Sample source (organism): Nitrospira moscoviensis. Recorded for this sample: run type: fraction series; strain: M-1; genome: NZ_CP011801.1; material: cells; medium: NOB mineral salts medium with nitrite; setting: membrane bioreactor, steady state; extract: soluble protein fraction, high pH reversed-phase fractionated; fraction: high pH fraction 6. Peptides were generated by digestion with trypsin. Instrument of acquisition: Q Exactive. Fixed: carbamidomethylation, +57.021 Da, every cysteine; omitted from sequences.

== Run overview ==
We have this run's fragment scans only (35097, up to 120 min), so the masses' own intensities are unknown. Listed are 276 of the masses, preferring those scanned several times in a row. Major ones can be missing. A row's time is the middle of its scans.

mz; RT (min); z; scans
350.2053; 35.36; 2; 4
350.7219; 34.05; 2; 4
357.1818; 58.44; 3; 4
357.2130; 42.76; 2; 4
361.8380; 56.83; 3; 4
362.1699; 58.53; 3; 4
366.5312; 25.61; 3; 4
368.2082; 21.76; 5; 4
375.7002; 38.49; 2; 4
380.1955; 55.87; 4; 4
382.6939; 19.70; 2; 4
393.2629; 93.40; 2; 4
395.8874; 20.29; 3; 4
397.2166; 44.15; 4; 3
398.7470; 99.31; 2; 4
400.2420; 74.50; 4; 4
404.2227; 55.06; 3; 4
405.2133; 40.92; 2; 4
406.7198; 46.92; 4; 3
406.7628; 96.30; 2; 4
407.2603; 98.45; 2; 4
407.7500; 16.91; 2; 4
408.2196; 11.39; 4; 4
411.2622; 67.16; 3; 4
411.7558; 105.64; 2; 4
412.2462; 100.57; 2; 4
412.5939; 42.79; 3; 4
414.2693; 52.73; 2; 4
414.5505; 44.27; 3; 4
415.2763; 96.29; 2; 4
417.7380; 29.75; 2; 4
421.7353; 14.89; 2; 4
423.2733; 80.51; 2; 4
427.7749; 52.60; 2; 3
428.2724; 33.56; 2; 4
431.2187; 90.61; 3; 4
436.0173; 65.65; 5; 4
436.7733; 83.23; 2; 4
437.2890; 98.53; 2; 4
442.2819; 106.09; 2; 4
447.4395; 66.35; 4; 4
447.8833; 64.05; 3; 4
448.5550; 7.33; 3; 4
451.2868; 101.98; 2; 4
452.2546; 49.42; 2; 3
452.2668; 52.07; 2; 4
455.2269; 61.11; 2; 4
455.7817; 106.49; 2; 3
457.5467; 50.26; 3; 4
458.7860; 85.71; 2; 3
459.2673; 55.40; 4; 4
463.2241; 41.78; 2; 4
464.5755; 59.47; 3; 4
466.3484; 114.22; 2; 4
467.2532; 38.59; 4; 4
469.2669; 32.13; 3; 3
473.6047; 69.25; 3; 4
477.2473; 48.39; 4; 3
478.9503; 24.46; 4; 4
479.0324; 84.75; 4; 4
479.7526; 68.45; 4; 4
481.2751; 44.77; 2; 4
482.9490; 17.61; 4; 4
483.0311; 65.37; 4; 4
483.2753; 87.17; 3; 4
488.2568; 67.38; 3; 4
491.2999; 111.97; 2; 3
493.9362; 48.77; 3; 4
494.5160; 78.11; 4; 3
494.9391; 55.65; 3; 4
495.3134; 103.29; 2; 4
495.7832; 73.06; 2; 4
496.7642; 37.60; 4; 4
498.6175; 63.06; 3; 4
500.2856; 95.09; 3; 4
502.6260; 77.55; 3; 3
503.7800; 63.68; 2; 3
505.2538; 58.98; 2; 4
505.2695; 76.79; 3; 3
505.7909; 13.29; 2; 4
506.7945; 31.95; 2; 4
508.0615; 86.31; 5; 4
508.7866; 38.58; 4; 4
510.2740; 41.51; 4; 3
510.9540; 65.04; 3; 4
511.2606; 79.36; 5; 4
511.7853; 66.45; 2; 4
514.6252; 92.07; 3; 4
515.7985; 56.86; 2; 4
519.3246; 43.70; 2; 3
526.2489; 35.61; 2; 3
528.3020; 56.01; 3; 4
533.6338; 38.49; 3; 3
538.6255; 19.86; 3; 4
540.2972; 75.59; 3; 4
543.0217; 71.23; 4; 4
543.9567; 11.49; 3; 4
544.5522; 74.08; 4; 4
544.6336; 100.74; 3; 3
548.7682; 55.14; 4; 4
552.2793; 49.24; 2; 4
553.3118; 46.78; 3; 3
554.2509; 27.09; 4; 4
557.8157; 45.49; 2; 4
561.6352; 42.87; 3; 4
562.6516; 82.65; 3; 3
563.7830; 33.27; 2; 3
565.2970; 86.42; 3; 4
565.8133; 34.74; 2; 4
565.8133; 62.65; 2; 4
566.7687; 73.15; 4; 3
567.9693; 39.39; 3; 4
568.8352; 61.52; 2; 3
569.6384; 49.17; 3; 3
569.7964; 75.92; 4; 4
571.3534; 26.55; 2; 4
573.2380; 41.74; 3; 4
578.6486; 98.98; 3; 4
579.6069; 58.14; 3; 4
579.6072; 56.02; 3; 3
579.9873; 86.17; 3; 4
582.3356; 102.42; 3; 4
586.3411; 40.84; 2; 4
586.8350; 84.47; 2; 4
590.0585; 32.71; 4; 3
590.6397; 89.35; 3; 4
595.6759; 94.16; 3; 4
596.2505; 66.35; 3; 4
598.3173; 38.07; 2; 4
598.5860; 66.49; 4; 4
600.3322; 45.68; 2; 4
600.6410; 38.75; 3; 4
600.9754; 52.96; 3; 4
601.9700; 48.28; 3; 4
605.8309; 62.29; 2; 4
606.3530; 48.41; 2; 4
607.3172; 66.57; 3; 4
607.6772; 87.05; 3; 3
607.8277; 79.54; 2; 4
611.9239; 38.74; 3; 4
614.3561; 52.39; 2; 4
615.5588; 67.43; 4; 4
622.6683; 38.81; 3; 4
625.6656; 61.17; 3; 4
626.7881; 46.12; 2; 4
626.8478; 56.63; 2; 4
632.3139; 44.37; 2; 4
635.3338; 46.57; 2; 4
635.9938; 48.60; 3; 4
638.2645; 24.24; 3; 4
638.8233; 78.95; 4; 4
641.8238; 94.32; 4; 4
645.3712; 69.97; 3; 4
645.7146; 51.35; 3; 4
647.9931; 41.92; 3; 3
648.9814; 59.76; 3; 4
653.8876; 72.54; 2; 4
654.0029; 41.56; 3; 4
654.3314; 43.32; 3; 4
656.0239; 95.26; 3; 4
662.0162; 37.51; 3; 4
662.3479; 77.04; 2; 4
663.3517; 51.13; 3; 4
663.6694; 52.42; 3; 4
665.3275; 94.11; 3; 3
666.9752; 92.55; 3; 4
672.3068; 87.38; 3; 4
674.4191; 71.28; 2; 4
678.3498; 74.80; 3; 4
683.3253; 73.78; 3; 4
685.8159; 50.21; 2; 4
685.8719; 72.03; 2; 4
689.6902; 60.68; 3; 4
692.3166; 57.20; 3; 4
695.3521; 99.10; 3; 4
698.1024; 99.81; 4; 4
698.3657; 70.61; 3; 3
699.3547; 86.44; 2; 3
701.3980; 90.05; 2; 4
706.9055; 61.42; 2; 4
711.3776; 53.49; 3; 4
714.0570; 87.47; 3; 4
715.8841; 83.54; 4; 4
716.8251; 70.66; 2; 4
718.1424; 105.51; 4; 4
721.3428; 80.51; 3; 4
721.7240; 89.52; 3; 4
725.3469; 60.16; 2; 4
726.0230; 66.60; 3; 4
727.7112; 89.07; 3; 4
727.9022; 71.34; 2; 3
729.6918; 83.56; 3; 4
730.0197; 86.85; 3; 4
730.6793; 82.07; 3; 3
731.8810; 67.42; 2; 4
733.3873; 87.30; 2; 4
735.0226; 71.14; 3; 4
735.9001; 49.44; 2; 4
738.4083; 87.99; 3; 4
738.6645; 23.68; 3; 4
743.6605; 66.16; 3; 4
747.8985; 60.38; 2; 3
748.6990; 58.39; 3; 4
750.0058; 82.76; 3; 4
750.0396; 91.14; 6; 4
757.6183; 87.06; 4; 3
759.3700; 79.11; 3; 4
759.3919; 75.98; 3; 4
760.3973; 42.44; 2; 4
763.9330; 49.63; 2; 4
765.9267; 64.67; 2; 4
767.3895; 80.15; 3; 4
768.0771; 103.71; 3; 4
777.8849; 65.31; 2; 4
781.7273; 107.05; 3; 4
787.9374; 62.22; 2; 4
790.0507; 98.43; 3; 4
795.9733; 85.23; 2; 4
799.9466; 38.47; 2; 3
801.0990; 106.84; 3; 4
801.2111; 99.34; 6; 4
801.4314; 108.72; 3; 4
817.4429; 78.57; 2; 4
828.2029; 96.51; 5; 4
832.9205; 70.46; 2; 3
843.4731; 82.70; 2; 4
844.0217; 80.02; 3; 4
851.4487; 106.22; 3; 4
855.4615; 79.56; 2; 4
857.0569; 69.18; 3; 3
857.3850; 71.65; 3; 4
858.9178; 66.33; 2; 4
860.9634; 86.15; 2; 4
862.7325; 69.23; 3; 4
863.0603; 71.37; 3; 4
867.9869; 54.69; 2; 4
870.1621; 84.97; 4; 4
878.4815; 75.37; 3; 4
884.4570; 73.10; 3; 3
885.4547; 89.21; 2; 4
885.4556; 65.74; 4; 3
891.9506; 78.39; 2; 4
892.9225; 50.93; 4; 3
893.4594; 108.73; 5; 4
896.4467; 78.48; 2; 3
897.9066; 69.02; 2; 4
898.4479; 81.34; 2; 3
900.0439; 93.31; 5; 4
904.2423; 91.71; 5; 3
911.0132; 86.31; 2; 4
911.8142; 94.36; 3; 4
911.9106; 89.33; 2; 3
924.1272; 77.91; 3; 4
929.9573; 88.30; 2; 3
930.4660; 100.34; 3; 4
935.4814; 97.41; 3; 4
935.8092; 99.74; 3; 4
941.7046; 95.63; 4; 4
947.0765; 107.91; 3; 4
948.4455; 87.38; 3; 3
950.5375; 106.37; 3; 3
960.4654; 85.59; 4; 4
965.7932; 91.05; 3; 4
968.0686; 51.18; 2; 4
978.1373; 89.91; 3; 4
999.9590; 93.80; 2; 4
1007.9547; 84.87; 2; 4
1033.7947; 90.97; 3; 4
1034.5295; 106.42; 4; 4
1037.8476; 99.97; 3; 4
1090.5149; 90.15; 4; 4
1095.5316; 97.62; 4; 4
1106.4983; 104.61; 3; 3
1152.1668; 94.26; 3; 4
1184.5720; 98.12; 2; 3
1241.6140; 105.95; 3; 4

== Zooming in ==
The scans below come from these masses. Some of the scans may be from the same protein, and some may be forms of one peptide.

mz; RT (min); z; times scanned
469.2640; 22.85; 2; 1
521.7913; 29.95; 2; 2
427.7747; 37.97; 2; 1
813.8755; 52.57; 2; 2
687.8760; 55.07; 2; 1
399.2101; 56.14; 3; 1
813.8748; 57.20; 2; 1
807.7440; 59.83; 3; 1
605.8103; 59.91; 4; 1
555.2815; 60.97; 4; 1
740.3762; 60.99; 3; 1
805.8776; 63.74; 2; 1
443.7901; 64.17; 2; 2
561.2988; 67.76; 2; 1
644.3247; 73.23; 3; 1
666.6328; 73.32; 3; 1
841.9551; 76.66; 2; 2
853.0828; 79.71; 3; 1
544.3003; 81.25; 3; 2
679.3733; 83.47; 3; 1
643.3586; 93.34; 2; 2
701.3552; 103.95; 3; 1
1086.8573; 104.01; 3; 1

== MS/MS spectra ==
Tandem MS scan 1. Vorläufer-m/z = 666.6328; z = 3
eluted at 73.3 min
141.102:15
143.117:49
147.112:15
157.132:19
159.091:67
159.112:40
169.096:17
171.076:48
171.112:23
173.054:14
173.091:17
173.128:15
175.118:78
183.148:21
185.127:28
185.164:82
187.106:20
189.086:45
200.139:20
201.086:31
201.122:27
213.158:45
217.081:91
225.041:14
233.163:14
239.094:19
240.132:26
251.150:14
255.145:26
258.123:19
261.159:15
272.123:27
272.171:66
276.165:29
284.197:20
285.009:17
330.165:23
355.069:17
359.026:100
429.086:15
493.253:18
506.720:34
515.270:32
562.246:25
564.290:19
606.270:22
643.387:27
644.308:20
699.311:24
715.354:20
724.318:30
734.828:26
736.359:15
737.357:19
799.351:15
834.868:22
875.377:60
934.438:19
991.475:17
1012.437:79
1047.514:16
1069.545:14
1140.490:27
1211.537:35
Top hit: TDIAEAWAQHCAEGWPR - 0.99
From: Uncharacterized protein (NITMOv2_0370, A0A0K2G750)
Peaks accounted for: 157.132 internal IA-CO; 159.091 imm. W; 173.091 internal AE-CO; 175.118 y1; 185.127 internal IA; 189.086 a2; 201.086 internal AE; 217.081 b2; 255.145 y2-NH3; 258.123 internal AW; 272.123 internal AEA; 272.171 y2; 330.165 b3; 506.720 y8^2+; 515.270 y4; 562.246 y9-NH3^2+; 606.270 y10^2+; 644.308 y5; 699.311 y11^2+; 715.354 y6; 734.828 y12^2+; 799.351 y13^2+; 834.868 y14^2+; 875.377 y7; 1012.437 y8; 1140.490 y9; 1211.537 y10

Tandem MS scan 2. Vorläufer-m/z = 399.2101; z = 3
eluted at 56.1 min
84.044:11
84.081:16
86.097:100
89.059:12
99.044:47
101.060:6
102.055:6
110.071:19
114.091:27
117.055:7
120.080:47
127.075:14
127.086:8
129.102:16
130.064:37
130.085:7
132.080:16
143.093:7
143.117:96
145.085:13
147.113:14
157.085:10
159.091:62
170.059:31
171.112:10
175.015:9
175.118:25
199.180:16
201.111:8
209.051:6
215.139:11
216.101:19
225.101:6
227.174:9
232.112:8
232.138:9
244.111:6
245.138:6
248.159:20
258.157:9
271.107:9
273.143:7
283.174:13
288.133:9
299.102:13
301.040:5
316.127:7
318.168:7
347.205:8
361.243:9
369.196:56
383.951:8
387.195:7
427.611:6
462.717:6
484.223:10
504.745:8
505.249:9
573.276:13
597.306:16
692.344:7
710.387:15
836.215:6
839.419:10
Top hit: AVWELLDHGR - 0.99
From: dTDP-4-dehydrorhamnose reductase (NITMOv2_4840, A0A0K2GJS6)
Peaks accounted for: 84.044 imm. E-H2O; 86.097 imm. L/I; 102.055 imm. E; 110.071 imm. H; 143.117 a2; 159.091 imm. W; 171.112 b2; 175.118 y1; 232.138 y2; 369.196 y3; 484.223 y4; 504.745 y8-NH3^2+; 505.249 y8-NH3^2+ isotope; 597.306 y5; 710.387 y6

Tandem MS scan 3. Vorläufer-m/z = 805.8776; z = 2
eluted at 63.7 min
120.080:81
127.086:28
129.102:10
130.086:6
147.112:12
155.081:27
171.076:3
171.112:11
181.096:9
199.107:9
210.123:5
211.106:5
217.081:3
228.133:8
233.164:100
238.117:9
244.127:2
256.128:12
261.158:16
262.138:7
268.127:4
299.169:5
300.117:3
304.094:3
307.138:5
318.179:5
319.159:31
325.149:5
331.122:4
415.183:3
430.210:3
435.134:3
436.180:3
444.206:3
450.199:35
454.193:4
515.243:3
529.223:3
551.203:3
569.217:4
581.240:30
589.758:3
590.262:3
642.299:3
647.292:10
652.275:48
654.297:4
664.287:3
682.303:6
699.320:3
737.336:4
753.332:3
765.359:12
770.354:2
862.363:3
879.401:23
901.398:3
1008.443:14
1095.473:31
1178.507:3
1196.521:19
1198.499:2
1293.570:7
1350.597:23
Top hit: FIGPTSENIAMMGDK - 0.99
From: Biotin carboxylase (accC, A0A0K2GCB2)
Peaks accounted for: 120.080 imm. F; 127.086 internal GP-CO; 129.102 y1-H2O; 130.086 y1-NH3; 147.112 y1; 155.081 internal GP; 171.112 internal IG; 181.096 internal PT-H2O; 199.107 internal PT; 217.081 internal SE; 228.133 internal NI; 233.164 a2; 238.117 internal GPT-H2O; 244.127 y2-H2O; 256.128 internal GPT; 261.158 b2; 262.138 y2; 299.169 internal NIA; 304.094 internal MGD; 318.179 b3; 319.159 y3; 331.122 internal SEN; 415.183 internal PTSE; 430.210 internal NIAM; 435.134 internal MMGD; 444.206 internal SENI; 450.199 y4; 529.223 internal PTSEN; 581.240 y5; 589.758 y11-H2O^2+; 590.262 y11-H2O^2+ isotope; 647.292 y12^2+; 652.275 y6; 765.359 y7; 879.401 y8; 1008.443 y9; 1095.473 y10; 1178.507 y11-H2O; 1196.521 y11; 1293.570 y12; 1350.597 y13

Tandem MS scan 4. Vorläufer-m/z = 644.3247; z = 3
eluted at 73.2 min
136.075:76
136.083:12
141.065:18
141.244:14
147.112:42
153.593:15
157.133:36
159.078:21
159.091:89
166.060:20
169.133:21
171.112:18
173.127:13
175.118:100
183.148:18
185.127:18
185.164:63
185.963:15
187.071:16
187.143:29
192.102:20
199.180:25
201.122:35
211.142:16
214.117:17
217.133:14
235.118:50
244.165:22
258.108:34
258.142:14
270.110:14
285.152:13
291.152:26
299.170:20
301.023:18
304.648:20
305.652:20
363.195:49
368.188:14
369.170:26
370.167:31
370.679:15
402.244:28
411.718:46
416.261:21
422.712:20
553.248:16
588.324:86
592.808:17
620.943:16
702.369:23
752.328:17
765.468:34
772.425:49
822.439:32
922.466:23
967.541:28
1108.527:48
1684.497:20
Top hit: unknown

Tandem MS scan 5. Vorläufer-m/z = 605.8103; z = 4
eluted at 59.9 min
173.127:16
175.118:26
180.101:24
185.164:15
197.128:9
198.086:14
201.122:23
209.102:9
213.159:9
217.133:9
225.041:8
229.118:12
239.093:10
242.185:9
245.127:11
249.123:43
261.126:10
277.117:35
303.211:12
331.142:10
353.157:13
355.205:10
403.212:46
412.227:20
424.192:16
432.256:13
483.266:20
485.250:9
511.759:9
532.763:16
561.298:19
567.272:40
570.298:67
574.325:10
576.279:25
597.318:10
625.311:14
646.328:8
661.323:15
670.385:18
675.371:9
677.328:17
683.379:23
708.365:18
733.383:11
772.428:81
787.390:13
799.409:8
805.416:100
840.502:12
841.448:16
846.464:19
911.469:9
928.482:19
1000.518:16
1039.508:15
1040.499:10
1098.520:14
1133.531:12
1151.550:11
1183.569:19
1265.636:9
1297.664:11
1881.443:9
Top hit: LM(ox)NLHPDVQSLVESGTISAGHAK - 0.99
From: Chromosomal partitioning protein ParB (parB, A0A0K2G720)
Peaks accounted for: 197.128 b2-CH4SO; 201.122 y2-NH3; 261.126 b2; 353.157 internal SAGH; 355.205 y3; 412.227 y4; 483.266 y5; 532.763 b9^2+; 567.272 b10-H2O^2+; 570.298 y6; 576.279 b10^2+; 597.318 a5; 625.311 b5; 683.379 y7; 841.448 y9; 928.482 y10; 1000.518 b9-CH4SO; 1039.508 y11-H2O; 1040.499 y11-NH3; 1133.531 b10-H2O; 1151.550 b10
Probably co-isolated: IKFEIGSAYPFEERK (3+), giving 242.185 b2; 303.211 y2; 432.256 y3; 561.298 y4; 708.365 y5; 805.416 y6; 846.464 b8; 1183.569 y10

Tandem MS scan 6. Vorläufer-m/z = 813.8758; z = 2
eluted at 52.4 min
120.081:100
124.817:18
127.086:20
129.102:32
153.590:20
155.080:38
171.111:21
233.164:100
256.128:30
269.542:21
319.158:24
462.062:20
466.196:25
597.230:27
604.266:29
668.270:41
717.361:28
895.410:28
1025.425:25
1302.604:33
Relative to scan 3, the neutral mass is about 16.00 Da heavier. Recurring here: that scan's y3. Moved by the same mass: scan 3's y4 to 466.196, y5 to 597.230, y6 to 668.270, y8 to 895.410.
Top hit: FIGPTSENIAMM(ox)GDK - 0.85; or something unlisted - 0.15
From: Biotin carboxylase (accC, A0A0K2GCB2)
Peaks accounted for: 120.081 imm. F; 127.086 internal GP-CO; 129.102 y1-H2O; 155.080 internal GP; 171.111 internal IG; 233.164 a2; 256.128 internal GPT; 319.158 y3; 466.196 y4; 597.230 y5; 668.270 y6; 895.410 y8

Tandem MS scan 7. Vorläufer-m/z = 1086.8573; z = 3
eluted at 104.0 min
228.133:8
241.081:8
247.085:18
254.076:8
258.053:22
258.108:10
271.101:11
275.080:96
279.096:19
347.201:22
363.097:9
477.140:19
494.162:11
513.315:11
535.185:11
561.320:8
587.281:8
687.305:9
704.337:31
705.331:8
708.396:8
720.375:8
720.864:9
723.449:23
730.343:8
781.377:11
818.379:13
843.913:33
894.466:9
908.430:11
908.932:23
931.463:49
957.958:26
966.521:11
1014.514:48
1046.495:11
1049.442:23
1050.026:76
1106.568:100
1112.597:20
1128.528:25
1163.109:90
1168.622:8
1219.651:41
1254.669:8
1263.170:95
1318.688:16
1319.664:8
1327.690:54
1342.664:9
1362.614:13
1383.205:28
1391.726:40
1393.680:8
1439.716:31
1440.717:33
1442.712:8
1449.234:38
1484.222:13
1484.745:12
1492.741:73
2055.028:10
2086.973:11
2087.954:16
Top hit: NCSDQESLLLALVENLQREDLNPMETAR - 0.99
From: Chromosomal partitioning protein ParB (parB, A0A0K2G720)
Peaks accounted for: 228.133 internal NL; 247.085 a2; 258.053 b2-NH3; 258.108 internal QE; 275.080 b2; 347.201 y3; 363.097 internal CSD; 477.140 b4; 687.305 y6-NH3; 704.337 y6; 730.343 y12^2+; 818.379 y7; 843.913 y14^2+; 908.430 y15^2+; 908.932 y15^2+ isotope; 931.463 y8; 957.958 y16^2+; 1014.514 y17^2+; 1046.495 y9; 1050.026 y18^2+; 1106.568 y19^2+; 1163.109 y20^2+; 1219.651 y21^2+; 1254.669 y22-NH3^2+; 1263.170 y22^2+; 1318.688 y23-H2O^2+; 1327.690 y23^2+; 1383.205 y24-NH3^2+; 1391.726 y24^2+; 1440.717 y25-NH3^2+; 1449.234 y25^2+; 1484.222 y26-NH3^2+; 1492.741 y26^2+

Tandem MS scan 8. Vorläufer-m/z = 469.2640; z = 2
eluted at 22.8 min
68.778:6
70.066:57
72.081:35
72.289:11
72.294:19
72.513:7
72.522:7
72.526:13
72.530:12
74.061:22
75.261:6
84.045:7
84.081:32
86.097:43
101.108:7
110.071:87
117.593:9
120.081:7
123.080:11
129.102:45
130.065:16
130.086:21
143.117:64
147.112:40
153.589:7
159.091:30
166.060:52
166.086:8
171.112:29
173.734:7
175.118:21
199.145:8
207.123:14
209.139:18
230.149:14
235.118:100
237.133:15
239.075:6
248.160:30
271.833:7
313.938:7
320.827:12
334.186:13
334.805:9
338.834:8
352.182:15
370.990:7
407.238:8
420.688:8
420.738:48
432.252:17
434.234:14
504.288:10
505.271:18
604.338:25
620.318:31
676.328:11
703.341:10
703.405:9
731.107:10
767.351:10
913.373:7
Top hit: unidentified

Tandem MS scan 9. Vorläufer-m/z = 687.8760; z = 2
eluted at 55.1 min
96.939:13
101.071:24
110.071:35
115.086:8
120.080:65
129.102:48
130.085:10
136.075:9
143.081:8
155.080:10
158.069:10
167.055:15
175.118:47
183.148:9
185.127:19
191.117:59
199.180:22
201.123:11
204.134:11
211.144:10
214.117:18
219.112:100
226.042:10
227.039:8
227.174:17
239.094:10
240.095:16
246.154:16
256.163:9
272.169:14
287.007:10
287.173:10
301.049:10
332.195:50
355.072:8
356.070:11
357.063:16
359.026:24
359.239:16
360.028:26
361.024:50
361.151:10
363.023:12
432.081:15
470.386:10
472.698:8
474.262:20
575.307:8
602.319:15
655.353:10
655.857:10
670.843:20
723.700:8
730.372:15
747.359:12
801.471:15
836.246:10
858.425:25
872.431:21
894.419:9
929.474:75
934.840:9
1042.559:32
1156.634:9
Top hit: AFLLAQQQDIAR at M+1 - 0.99
From: Uncharacterized protein (NITMOv2_4829, A0A0K2GKP8)
Peaks accounted for: 101.071 imm. Q; 120.080 imm. F; 175.118 y1; 185.127 internal LA; 191.117 a2; 199.180 internal LL-CO; 219.112 b2; 227.174 internal LL; 246.154 y2; 332.195 b3; 359.239 y3; 474.262 y4; 602.319 y5; 929.474 y8; 1042.559 y9

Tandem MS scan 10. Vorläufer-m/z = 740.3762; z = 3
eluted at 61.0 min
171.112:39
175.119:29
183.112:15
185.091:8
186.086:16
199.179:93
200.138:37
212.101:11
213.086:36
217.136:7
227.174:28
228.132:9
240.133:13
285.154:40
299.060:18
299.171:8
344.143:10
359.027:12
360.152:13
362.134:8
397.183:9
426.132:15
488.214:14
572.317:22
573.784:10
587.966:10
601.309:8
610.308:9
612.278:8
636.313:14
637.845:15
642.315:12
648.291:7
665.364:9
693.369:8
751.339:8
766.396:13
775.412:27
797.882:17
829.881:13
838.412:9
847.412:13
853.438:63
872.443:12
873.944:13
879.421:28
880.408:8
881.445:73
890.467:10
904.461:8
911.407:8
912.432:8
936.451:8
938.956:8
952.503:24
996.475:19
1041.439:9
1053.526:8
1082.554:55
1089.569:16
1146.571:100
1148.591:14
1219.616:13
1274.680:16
Top hit: ILDDPDFQKGHVSTTFLER at M+1 - 0.99
From: Biotin carboxylase (accC, A0A0K2GCB2)
Peaks accounted for: 175.119 y1; 185.091 internal DP-CO; 199.179 a2; 213.086 internal DP; 227.174 b2; 344.143 internal LDD; 360.152 internal PDF; 488.214 internal PDFQ; 637.845 y11^2+; 665.364 y5; 693.369 y12-NH3^2+; 766.396 y6; 775.412 y13^2+; 853.438 y7; 872.443 y15-H2O^2+; 881.445 y15^2+; 938.956 y16^2+; 952.503 y8; 996.475 y17^2+; 1089.569 y9; 1146.571 y10; 1274.680 y11

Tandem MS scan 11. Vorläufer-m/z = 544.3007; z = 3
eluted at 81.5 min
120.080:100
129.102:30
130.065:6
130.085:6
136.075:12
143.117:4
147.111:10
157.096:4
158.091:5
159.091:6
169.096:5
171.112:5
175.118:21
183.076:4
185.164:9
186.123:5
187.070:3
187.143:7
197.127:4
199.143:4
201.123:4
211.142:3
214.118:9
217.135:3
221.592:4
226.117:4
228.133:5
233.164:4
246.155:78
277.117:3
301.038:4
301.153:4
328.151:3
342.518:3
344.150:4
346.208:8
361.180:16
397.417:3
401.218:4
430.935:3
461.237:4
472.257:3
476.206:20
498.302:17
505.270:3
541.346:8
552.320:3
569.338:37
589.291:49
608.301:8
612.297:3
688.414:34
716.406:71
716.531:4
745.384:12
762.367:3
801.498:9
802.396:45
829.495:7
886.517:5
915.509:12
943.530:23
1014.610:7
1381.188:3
Top hit: RLVEAFLGGVLDDAR - 0.99
From: Putative Outer membrane protein TolC (NITMOv2_2412, A0A0K2GDZ7)
Peaks accounted for: 120.080 imm. F; 129.102 internal GV-CO; 143.117 internal LG-CO; 157.096 internal GV; 158.091 y1-NH3; 171.112 internal LG; 175.118 y1; 187.070 internal DA; 214.118 internal GGV; 228.133 internal LGG; 246.155 y2; 361.180 y3; 461.237 internal EAFL; 476.206 y4; 498.302 b4; 541.346 a5; 569.338 b5; 589.291 y5; 688.414 a6; 716.406 b6; 745.384 y7; 801.498 a7; 802.396 y8; 829.495 b7; 886.517 b8; 943.530 b9

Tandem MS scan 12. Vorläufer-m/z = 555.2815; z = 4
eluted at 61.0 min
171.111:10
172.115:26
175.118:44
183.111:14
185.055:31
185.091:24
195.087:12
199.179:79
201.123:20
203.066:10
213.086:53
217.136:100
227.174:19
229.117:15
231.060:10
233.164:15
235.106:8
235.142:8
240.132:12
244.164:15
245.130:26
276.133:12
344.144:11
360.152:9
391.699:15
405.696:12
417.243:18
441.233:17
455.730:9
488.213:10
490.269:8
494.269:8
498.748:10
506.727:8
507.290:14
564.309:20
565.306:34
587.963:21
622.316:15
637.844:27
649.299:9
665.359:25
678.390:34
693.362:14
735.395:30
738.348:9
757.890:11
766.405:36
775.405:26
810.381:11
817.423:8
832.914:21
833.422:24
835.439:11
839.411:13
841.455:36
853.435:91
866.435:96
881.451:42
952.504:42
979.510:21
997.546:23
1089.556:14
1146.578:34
Top hit: ILDDPDFQKGHVSTTFLER - 0.99
From: Biotin carboxylase (accC, A0A0K2GCB2)
Peaks accounted for: 175.118 y1; 199.179 a2; 227.174 b2; 344.144 internal LDD; 360.152 internal PDF; 417.243 y3; 488.213 internal PDFQ; 564.309 y4; 587.963 y15^3+; 637.844 y11^2+; 665.359 y5; 693.362 y12-NH3^2+; 766.405 y6; 775.405 y13^2+; 832.914 y14^2+; 833.422 y14^2+ isotope; 853.435 y7; 881.451 y15^2+; 952.504 y8; 1089.556 y9; 1146.578 y10
Probably co-isolated: LGVYLAYGVR (2+), giving 171.111 b2; 494.269 y4; 565.306 y5; 678.390 y6; 841.455 y7; 997.546 y9

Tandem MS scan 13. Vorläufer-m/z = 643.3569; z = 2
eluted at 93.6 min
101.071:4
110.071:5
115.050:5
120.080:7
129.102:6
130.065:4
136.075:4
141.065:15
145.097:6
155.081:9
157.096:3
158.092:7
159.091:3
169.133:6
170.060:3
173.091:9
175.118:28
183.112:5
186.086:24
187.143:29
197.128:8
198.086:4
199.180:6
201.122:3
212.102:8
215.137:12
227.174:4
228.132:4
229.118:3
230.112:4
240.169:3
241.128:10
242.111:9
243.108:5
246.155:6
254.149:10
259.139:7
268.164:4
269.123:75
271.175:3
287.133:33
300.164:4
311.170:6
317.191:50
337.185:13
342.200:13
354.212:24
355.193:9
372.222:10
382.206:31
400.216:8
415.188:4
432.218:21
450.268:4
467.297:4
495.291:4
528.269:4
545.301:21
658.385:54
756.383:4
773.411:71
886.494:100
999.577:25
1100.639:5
Top hit: GGATILDLLDAAR - 0.99
From: Putative Outer membrane protein TolC (NITMOv2_2412, A0A0K2GDZ7)
Peaks accounted for: 115.050 b2; 145.097 internal AT-CO; 155.081 internal AT-H2O; 158.092 a3; 173.091 internal AT; 175.118 y1; 186.086 b3; 187.143 internal TI-CO; 197.128 internal TI-H2O; 199.180 internal IL-CO; 201.122 internal LD-CO; 212.102 internal GAT-H2O; 215.137 internal TI; 227.174 internal IL; 229.118 internal LD; 230.112 internal GAT; 246.155 y2; 259.139 a4; 269.123 b4-H2O; 287.133 b4; 300.164 y3-NH3; 317.191 y3; 342.200 internal ILD; 372.222 a5; 382.206 b5-H2O; 400.216 b5; 415.188 y4-NH3; 432.218 y4; 495.291 b6-H2O; 545.301 y5; 658.385 y6; 756.383 y7-NH3; 773.411 y7; 886.494 y8; 999.577 y9

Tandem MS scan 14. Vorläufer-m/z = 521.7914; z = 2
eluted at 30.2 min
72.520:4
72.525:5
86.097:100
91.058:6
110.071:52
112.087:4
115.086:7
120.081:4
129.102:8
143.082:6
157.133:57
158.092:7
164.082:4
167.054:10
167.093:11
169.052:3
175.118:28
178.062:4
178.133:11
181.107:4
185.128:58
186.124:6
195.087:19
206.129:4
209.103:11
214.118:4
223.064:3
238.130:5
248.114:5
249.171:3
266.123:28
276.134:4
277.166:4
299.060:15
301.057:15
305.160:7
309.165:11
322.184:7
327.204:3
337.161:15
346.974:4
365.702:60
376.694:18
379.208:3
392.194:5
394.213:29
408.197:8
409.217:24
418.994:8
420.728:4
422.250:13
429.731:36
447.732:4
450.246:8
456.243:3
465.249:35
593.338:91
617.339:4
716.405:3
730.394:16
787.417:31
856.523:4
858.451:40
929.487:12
Top hit: LAAGHALSFR - 0.99
From: Biotin carboxylase (accC, A0A0K2GCB2)
Peaks accounted for: 86.097 imm. L/I; 110.071 imm. H; 112.087 imm. R-NH3; 115.086 internal AA-CO; 120.081 imm. F; 143.082 internal AA; 157.133 a2; 158.092 y1-NH3; 167.093 internal GH-CO; 175.118 y1; 181.107 internal HA-CO; 185.128 b2; 195.087 internal GH; 209.103 internal HA; 266.123 internal AGH; 305.160 y2-NH3; 322.184 y2; 337.161 internal AAGH; 365.702 y6^2+; 379.208 internal GHAL; 392.194 y3-NH3; 394.213 y7^2+; 409.217 y3; 420.728 y8-H2O^2+; 422.250 a5; 429.731 y8^2+; 450.246 b5; 456.243 y9-H2O^2+; 465.249 y9^2+; 593.338 y5; 730.394 y6; 787.417 y7; 858.451 y8; 929.487 y9

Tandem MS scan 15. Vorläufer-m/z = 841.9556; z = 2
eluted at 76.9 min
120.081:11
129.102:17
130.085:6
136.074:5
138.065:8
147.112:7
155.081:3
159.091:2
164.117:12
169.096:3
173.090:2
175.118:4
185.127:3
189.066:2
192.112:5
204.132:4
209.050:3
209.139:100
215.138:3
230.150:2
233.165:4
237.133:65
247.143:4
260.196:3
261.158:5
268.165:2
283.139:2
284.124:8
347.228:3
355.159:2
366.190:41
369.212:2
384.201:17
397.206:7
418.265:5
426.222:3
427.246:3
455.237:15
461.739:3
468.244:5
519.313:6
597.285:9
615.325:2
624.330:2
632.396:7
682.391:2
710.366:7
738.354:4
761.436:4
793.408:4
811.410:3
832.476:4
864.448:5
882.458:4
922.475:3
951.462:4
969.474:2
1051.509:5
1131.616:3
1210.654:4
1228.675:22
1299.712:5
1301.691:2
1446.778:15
Top hit: HVFAPGELAELTASIK - 0.99
From: Chromosomal partitioning protein ParB (parB, A0A0K2G720)
Peaks accounted for: 120.081 imm. F; 129.102 y1-H2O; 130.085 y1-NH3; 147.112 y1; 155.081 internal PG; 169.096 internal AP; 173.090 internal TA; 185.127 internal LA; 209.139 a2; 215.138 internal LT; 237.133 b2; 247.143 internal VF; 260.196 y2; 284.124 internal PGE; 347.228 y3; 355.159 internal APGE; 366.190 b3-H2O; 384.201 b3; 397.206 internal PGEL; 418.265 y4; 426.222 b8^2+; 427.246 a4; 455.237 b4; 461.739 b9^2+; 468.244 internal PGELA; 519.313 y5; 597.285 internal PGELAE; 632.396 y6; 738.354 b7; 761.436 y7; 832.476 y8; 922.475 b9; 1051.509 b10; 1131.616 y11; 1210.654 y12-H2O; 1228.675 y12; 1299.712 y13; 1446.778 y14

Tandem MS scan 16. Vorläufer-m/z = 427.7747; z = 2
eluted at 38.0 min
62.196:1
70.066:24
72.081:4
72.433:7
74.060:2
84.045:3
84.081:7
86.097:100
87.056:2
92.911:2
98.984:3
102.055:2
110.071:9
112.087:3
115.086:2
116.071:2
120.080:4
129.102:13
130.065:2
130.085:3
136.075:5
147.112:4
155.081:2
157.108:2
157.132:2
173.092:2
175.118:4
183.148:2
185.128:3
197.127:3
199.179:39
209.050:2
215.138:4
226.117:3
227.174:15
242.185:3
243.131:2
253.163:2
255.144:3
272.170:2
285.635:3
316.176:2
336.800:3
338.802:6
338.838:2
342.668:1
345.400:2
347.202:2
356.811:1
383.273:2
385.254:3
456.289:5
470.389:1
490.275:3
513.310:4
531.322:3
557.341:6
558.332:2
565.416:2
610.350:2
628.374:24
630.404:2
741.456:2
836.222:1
Top hit: LLATAIRP - 0.99
From: Uncharacterized protein (NITMOv2_0370, A0A0K2G750)
Peaks accounted for: 70.066 imm. P; 74.060 imm. T; 86.097 imm. L/I; 112.087 imm. R-NH3; 116.071 y1; 155.081 internal AT-H2O; 157.132 internal LA-CO; 173.092 internal AT; 185.128 internal LA; 199.179 a2; 227.174 b2; 255.144 y2-NH3; 272.170 y2; 385.254 y3; 456.289 y4; 557.341 y5; 628.374 y6; 741.456 y7

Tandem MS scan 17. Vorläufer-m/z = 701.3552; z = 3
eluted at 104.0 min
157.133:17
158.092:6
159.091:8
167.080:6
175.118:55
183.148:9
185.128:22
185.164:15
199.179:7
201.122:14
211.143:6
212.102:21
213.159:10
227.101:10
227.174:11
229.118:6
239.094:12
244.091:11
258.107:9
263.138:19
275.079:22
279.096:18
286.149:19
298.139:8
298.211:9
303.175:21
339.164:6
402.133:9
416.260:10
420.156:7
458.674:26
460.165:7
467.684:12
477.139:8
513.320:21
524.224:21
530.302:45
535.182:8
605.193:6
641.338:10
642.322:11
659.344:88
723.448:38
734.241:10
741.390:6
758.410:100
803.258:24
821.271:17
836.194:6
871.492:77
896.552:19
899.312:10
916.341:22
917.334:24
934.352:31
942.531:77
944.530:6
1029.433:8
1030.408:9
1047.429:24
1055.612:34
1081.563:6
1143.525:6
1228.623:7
Top hit: NCSDQESLLLALVENLQR - 0.99
From: Chromosomal partitioning protein ParB (parB, A0A0K2G720)
Peaks accounted for: 157.133 internal LA-CO; 158.092 y1-NH3; 175.118 y1; 185.128 internal LA; 185.164 internal LV-CO; 199.179 internal LL-CO; 201.122 internal SL; 213.159 internal LV; 227.174 internal LL; 229.118 internal VE; 244.091 internal DQ; 258.107 internal QE; 275.079 b2; 286.149 y2-NH3; 298.211 internal LLA; 303.175 y2; 416.260 y3; 460.165 internal SDQE; 477.139 b4; 530.302 y4; 605.193 b5; 641.338 y5-H2O; 642.322 y5-NH3; 659.344 y5; 734.241 b6; 741.390 y6-NH3; 758.410 y6; 803.258 b7-H2O; 821.271 b7; 871.492 y7; 916.341 b8-H2O; 934.352 b8; 942.531 y8; 1029.433 b9-H2O; 1030.408 b9-NH3; 1047.429 b9; 1055.612 y9

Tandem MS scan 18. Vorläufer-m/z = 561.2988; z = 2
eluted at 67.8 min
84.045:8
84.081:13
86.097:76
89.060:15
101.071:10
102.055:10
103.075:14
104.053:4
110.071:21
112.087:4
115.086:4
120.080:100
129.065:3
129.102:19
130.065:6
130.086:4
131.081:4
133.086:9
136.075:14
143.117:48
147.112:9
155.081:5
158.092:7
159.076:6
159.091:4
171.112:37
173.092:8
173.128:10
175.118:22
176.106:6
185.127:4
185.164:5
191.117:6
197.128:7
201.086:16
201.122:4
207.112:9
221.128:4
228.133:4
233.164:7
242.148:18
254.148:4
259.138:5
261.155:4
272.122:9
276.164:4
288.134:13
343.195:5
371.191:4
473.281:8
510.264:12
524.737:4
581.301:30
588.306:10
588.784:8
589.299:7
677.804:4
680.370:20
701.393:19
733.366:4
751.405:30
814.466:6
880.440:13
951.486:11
Top hit: GLAEAVASFTR - 0.99
From: Uncharacterized protein (NITMOv2_4829, A0A0K2GKP8)
Peaks accounted for: 84.045 imm. E-H2O; 86.097 imm. L/I; 102.055 imm. E; 112.087 imm. R-NH3; 120.080 imm. F; 131.081 internal AS-CO; 143.117 a2; 158.092 y1-NH3; 159.076 internal AS; 171.112 b2; 173.092 internal AE-CO; 175.118 y1; 185.127 internal LA; 201.086 internal AE; 242.148 b3; 259.138 y2-NH3; 272.122 internal AEA; 276.164 y2; 343.195 a4; 371.191 b4; 510.264 y4; 581.301 y5; 680.370 y6; 751.405 y7; 880.440 y8; 951.486 y9

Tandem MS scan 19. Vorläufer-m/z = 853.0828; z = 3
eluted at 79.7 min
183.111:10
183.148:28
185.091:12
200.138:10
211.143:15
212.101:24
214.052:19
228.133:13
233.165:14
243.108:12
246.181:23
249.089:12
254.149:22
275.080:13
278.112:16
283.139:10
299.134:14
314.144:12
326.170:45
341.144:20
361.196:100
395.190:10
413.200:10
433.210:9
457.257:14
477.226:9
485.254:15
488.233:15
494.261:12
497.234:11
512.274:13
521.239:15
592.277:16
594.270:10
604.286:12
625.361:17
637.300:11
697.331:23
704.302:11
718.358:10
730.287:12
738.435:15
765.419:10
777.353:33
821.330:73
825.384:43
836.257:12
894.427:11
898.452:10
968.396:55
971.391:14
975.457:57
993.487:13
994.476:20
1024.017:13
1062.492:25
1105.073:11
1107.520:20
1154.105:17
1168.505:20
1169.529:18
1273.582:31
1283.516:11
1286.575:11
Top hit: ASLPIDSVLLCNPNSPTGQACDVK at M+1 - 0.90
From: threonine-phosphate decarboxylase (cobD, A0A0K2GBD4)
Peaks accounted for: 246.181 y2; 254.149 b3-H2O; 299.134 internal PNS; 326.170 internal PID; 413.200 internal PIDS; 488.233 y9^2+; 497.234 internal PNSPT; 512.274 internal PIDSV; 521.239 y4; 592.277 y5; 637.300 y12^2+; 765.419 b8-H2O; 777.353 y7; 975.457 y9; 1062.492 y10; 1273.582 y12

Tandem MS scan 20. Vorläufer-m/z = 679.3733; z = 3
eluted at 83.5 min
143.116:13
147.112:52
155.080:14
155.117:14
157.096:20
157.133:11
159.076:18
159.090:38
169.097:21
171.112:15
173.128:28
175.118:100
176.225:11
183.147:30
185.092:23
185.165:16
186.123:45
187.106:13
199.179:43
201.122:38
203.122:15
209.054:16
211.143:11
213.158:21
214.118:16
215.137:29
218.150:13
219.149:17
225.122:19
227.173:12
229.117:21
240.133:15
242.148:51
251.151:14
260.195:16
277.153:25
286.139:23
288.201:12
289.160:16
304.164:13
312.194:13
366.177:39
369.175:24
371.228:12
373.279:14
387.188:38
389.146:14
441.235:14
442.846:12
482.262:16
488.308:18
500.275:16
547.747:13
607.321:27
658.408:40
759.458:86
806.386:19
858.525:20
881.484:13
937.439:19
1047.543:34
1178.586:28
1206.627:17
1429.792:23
Top hit: IQVEHPITEMVTGIDLIK - 0.99
From: Biotin carboxylase (accC, A0A0K2GCB2)
Peaks accounted for: 147.112 y1; 225.122 b2-NH3; 242.148 b2; 260.195 y2; 286.139 internal GID; 304.164 b5^2+; 366.177 internal VEH; 371.228 y7-H2O^2+; 373.279 y3; 387.188 internal TGID; 441.235 internal PITE; 488.308 y4; 607.321 b5; 658.408 y6; 759.458 y7; 858.525 y8; 1047.543 b9; 1178.586 b10; 1429.792 y13

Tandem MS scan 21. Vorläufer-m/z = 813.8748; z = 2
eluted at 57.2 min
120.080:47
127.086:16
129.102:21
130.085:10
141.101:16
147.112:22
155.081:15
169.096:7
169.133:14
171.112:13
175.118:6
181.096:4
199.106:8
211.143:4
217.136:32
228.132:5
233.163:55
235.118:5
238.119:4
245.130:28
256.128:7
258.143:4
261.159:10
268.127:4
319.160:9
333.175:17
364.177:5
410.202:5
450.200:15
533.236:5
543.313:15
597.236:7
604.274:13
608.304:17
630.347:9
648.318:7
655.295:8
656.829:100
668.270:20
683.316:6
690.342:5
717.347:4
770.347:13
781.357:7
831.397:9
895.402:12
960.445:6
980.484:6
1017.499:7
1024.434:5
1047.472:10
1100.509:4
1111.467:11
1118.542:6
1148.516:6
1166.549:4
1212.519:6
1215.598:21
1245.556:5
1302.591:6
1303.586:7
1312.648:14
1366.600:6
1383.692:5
Same precursor as scan 6, but 5 min later. A modification may sit on another residue here, which would move the fragments between the two sites. Recurring here: that scan's y3, y5, y6 and y8.
Top hit: FIGPTSENIAM(ox)MGDK - 0.95
From: Biotin carboxylase (accC, A0A0K2GCB2)
Peaks accounted for: 120.080 imm. F; 129.102 y1-H2O; 130.085 y1-NH3; 147.112 y1; 233.163 a2; 238.119 internal GPT-H2O; 256.128 internal GPT; 261.159 b2; 319.160 y3; 450.200 y4; 533.236 y5-CH4SO; 597.236 y5; 604.274 y6-CH4SO; 655.295 y12^2+; 668.270 y6; 781.357 y7; 831.397 y8-CH4SO; 895.402 y8; 960.445 y9-CH4SO; 1024.434 y9; 1047.472 y10-CH4SO; 1111.467 y10; 1148.516 y11-CH4SO; 1212.519 y11; 1302.591 y13-CH4SO; 1303.586 y13-CH4SO isotope; 1366.600 y13
Probably co-isolated: IMAPPTNCLSPIGEK (2+), giving 245.130 b2; 333.175 y3; 543.313 y5; 630.347 y6; 1017.499 y9; 1118.542 y10; 1215.598 y11; 1312.648 y12; 1383.692 y13

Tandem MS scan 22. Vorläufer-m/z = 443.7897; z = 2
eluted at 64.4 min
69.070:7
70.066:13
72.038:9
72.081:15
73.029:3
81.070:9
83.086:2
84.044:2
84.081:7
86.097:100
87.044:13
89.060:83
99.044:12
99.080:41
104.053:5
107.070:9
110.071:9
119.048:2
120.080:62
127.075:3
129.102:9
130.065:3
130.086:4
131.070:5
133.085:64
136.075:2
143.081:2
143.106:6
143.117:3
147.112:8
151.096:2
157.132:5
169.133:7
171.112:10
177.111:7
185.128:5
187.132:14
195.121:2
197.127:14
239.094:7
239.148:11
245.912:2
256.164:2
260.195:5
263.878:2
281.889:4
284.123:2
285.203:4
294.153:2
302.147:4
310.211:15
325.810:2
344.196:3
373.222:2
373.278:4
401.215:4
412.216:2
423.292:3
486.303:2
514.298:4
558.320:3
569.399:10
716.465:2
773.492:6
Top hit: IGFPVIIK - 0.99
From: Biotin carboxylase (accC, A0A0K2GCB2)
Peaks accounted for: 70.066 imm. P; 72.081 imm. V; 84.081 imm. K-NH3; 86.097 imm. L/I; 120.080 imm. F; 129.102 y1-H2O; 130.086 y1-NH3; 143.117 a2; 147.112 y1; 171.112 b2; 260.195 y2; 285.203 y5^2+; 302.147 internal GFP; 310.211 internal PVI; 344.196 internal FPV; 373.278 y3; 401.215 internal GFPV; 423.292 internal PVII; 486.303 a5; 514.298 b5; 569.399 y5; 716.465 y6; 773.492 y7

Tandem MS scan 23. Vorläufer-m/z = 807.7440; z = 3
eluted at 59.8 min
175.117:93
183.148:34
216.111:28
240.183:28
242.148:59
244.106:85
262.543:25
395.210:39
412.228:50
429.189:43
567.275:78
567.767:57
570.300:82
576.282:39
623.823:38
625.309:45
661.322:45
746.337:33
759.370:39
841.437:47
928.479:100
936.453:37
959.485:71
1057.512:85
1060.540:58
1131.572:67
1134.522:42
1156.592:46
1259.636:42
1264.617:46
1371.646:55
Top hit: LM(ox)NLHPDVQSLVESGTISAGHAK at M+1 - 0.90
From: Chromosomal partitioning protein ParB (parB, A0A0K2G720)
Peaks accounted for: 395.210 y4-NH3; 412.228 y4; 567.275 b10-H2O^2+; 567.767 b10-NH3^2+; 570.300 y6; 576.282 b10^2+; 623.823 b11-H2O^2+; 625.309 b5; 841.437 y9; 928.479 y10; 936.453 b8; 1057.512 y11; 1134.522 b10-NH3; 1156.592 y12; 1264.617 b11

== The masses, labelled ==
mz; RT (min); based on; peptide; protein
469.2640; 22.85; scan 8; unknown; -
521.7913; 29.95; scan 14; LAAGHALSFR; accC
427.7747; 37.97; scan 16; LLATAIRP; Uncharacterized protein (A0A0K2G750)
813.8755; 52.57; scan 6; FIGPTSENIAMM(ox)GDK; accC
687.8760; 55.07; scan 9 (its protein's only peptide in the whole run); AFLLAQQQDIAR at M+1; Uncharacterized protein (A0A0K2GKP8) (rests on one peptide)
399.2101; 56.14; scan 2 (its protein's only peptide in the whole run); AVWELLDHGR; dTDP-4-dehydrorhamnose reductase (A0A0K2GJS6) (rests on one peptide)
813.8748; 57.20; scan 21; FIGPTSENIAM(ox)MGDK; accC
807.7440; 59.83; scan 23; LM(ox)NLHPDVQSLVESGTISAGHAK at M+1; parB
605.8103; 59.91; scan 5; LM(ox)NLHPDVQSLVESGTISAGHAK; parB
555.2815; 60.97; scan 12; ILDDPDFQKGHVSTTFLER; accC
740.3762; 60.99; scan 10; ILDDPDFQKGHVSTTFLER at M+1; accC
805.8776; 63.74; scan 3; FIGPTSENIAMMGDK; accC
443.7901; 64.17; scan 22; IGFPVIIK; accC
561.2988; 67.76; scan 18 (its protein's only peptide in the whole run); GLAEAVASFTR; Uncharacterized protein (A0A0K2GKP8) (rests on one peptide)
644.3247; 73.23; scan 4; unknown; -
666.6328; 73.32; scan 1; TDIAEAWAQHCAEGWPR; Uncharacterized protein (A0A0K2G750)
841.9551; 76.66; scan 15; HVFAPGELAELTASIK; parB
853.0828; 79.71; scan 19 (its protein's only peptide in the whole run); ASLPIDSVLLCNPNSPTGQACDVK at M+1; cobD (rests on one peptide)
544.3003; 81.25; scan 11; RLVEAFLGGVLDDAR; Putative Outer membrane protein TolC (A0A0K2GDZ7)
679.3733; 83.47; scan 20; IQVEHPITEMVTGIDLIK; accC
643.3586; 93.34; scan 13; GGATILDLLDAAR; Putative Outer membrane protein TolC (A0A0K2GDZ7)
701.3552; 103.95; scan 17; NCSDQESLLLALVENLQR; parB
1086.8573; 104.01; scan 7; NCSDQESLLLALVENLQREDLNPMETAR; parB

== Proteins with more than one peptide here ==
- Scans 1 and 16: 2 peptides of Uncharacterized protein (NITMOv2_0370, A0A0K2G750). These scans cover residues 4-20 and 90-97 of its 97 residues.
- Scans 3, 6, 10, 12, 14, 20, 21 and 22: 5 peptides of Biotin carboxylase (accC, A0A0K2GCB2). These scans cover residues 102-116, 151-158, 293-310, 315-324 and 424-442 of its 446 residues.
- Scans 5, 7, 15, 17 and 23: 4 peptides of Chromosomal partitioning protein ParB (parB, A0A0K2G720). These scans cover residues 45-60, 104-131 and 164-186 of its 282 residues.
- Scans 9 and 18: 2 peptides of Uncharacterized protein (NITMOv2_4829, A0A0K2GKP8). These scans cover residues 66-76 and 156-167 of its 240 residues.
- Scans 11 and 13: 2 peptides of Putative Outer membrane protein TolC (NITMOv2_2412, A0A0K2GDZ7). These scans cover residues 370-384 and 397-409 of its 442 residues.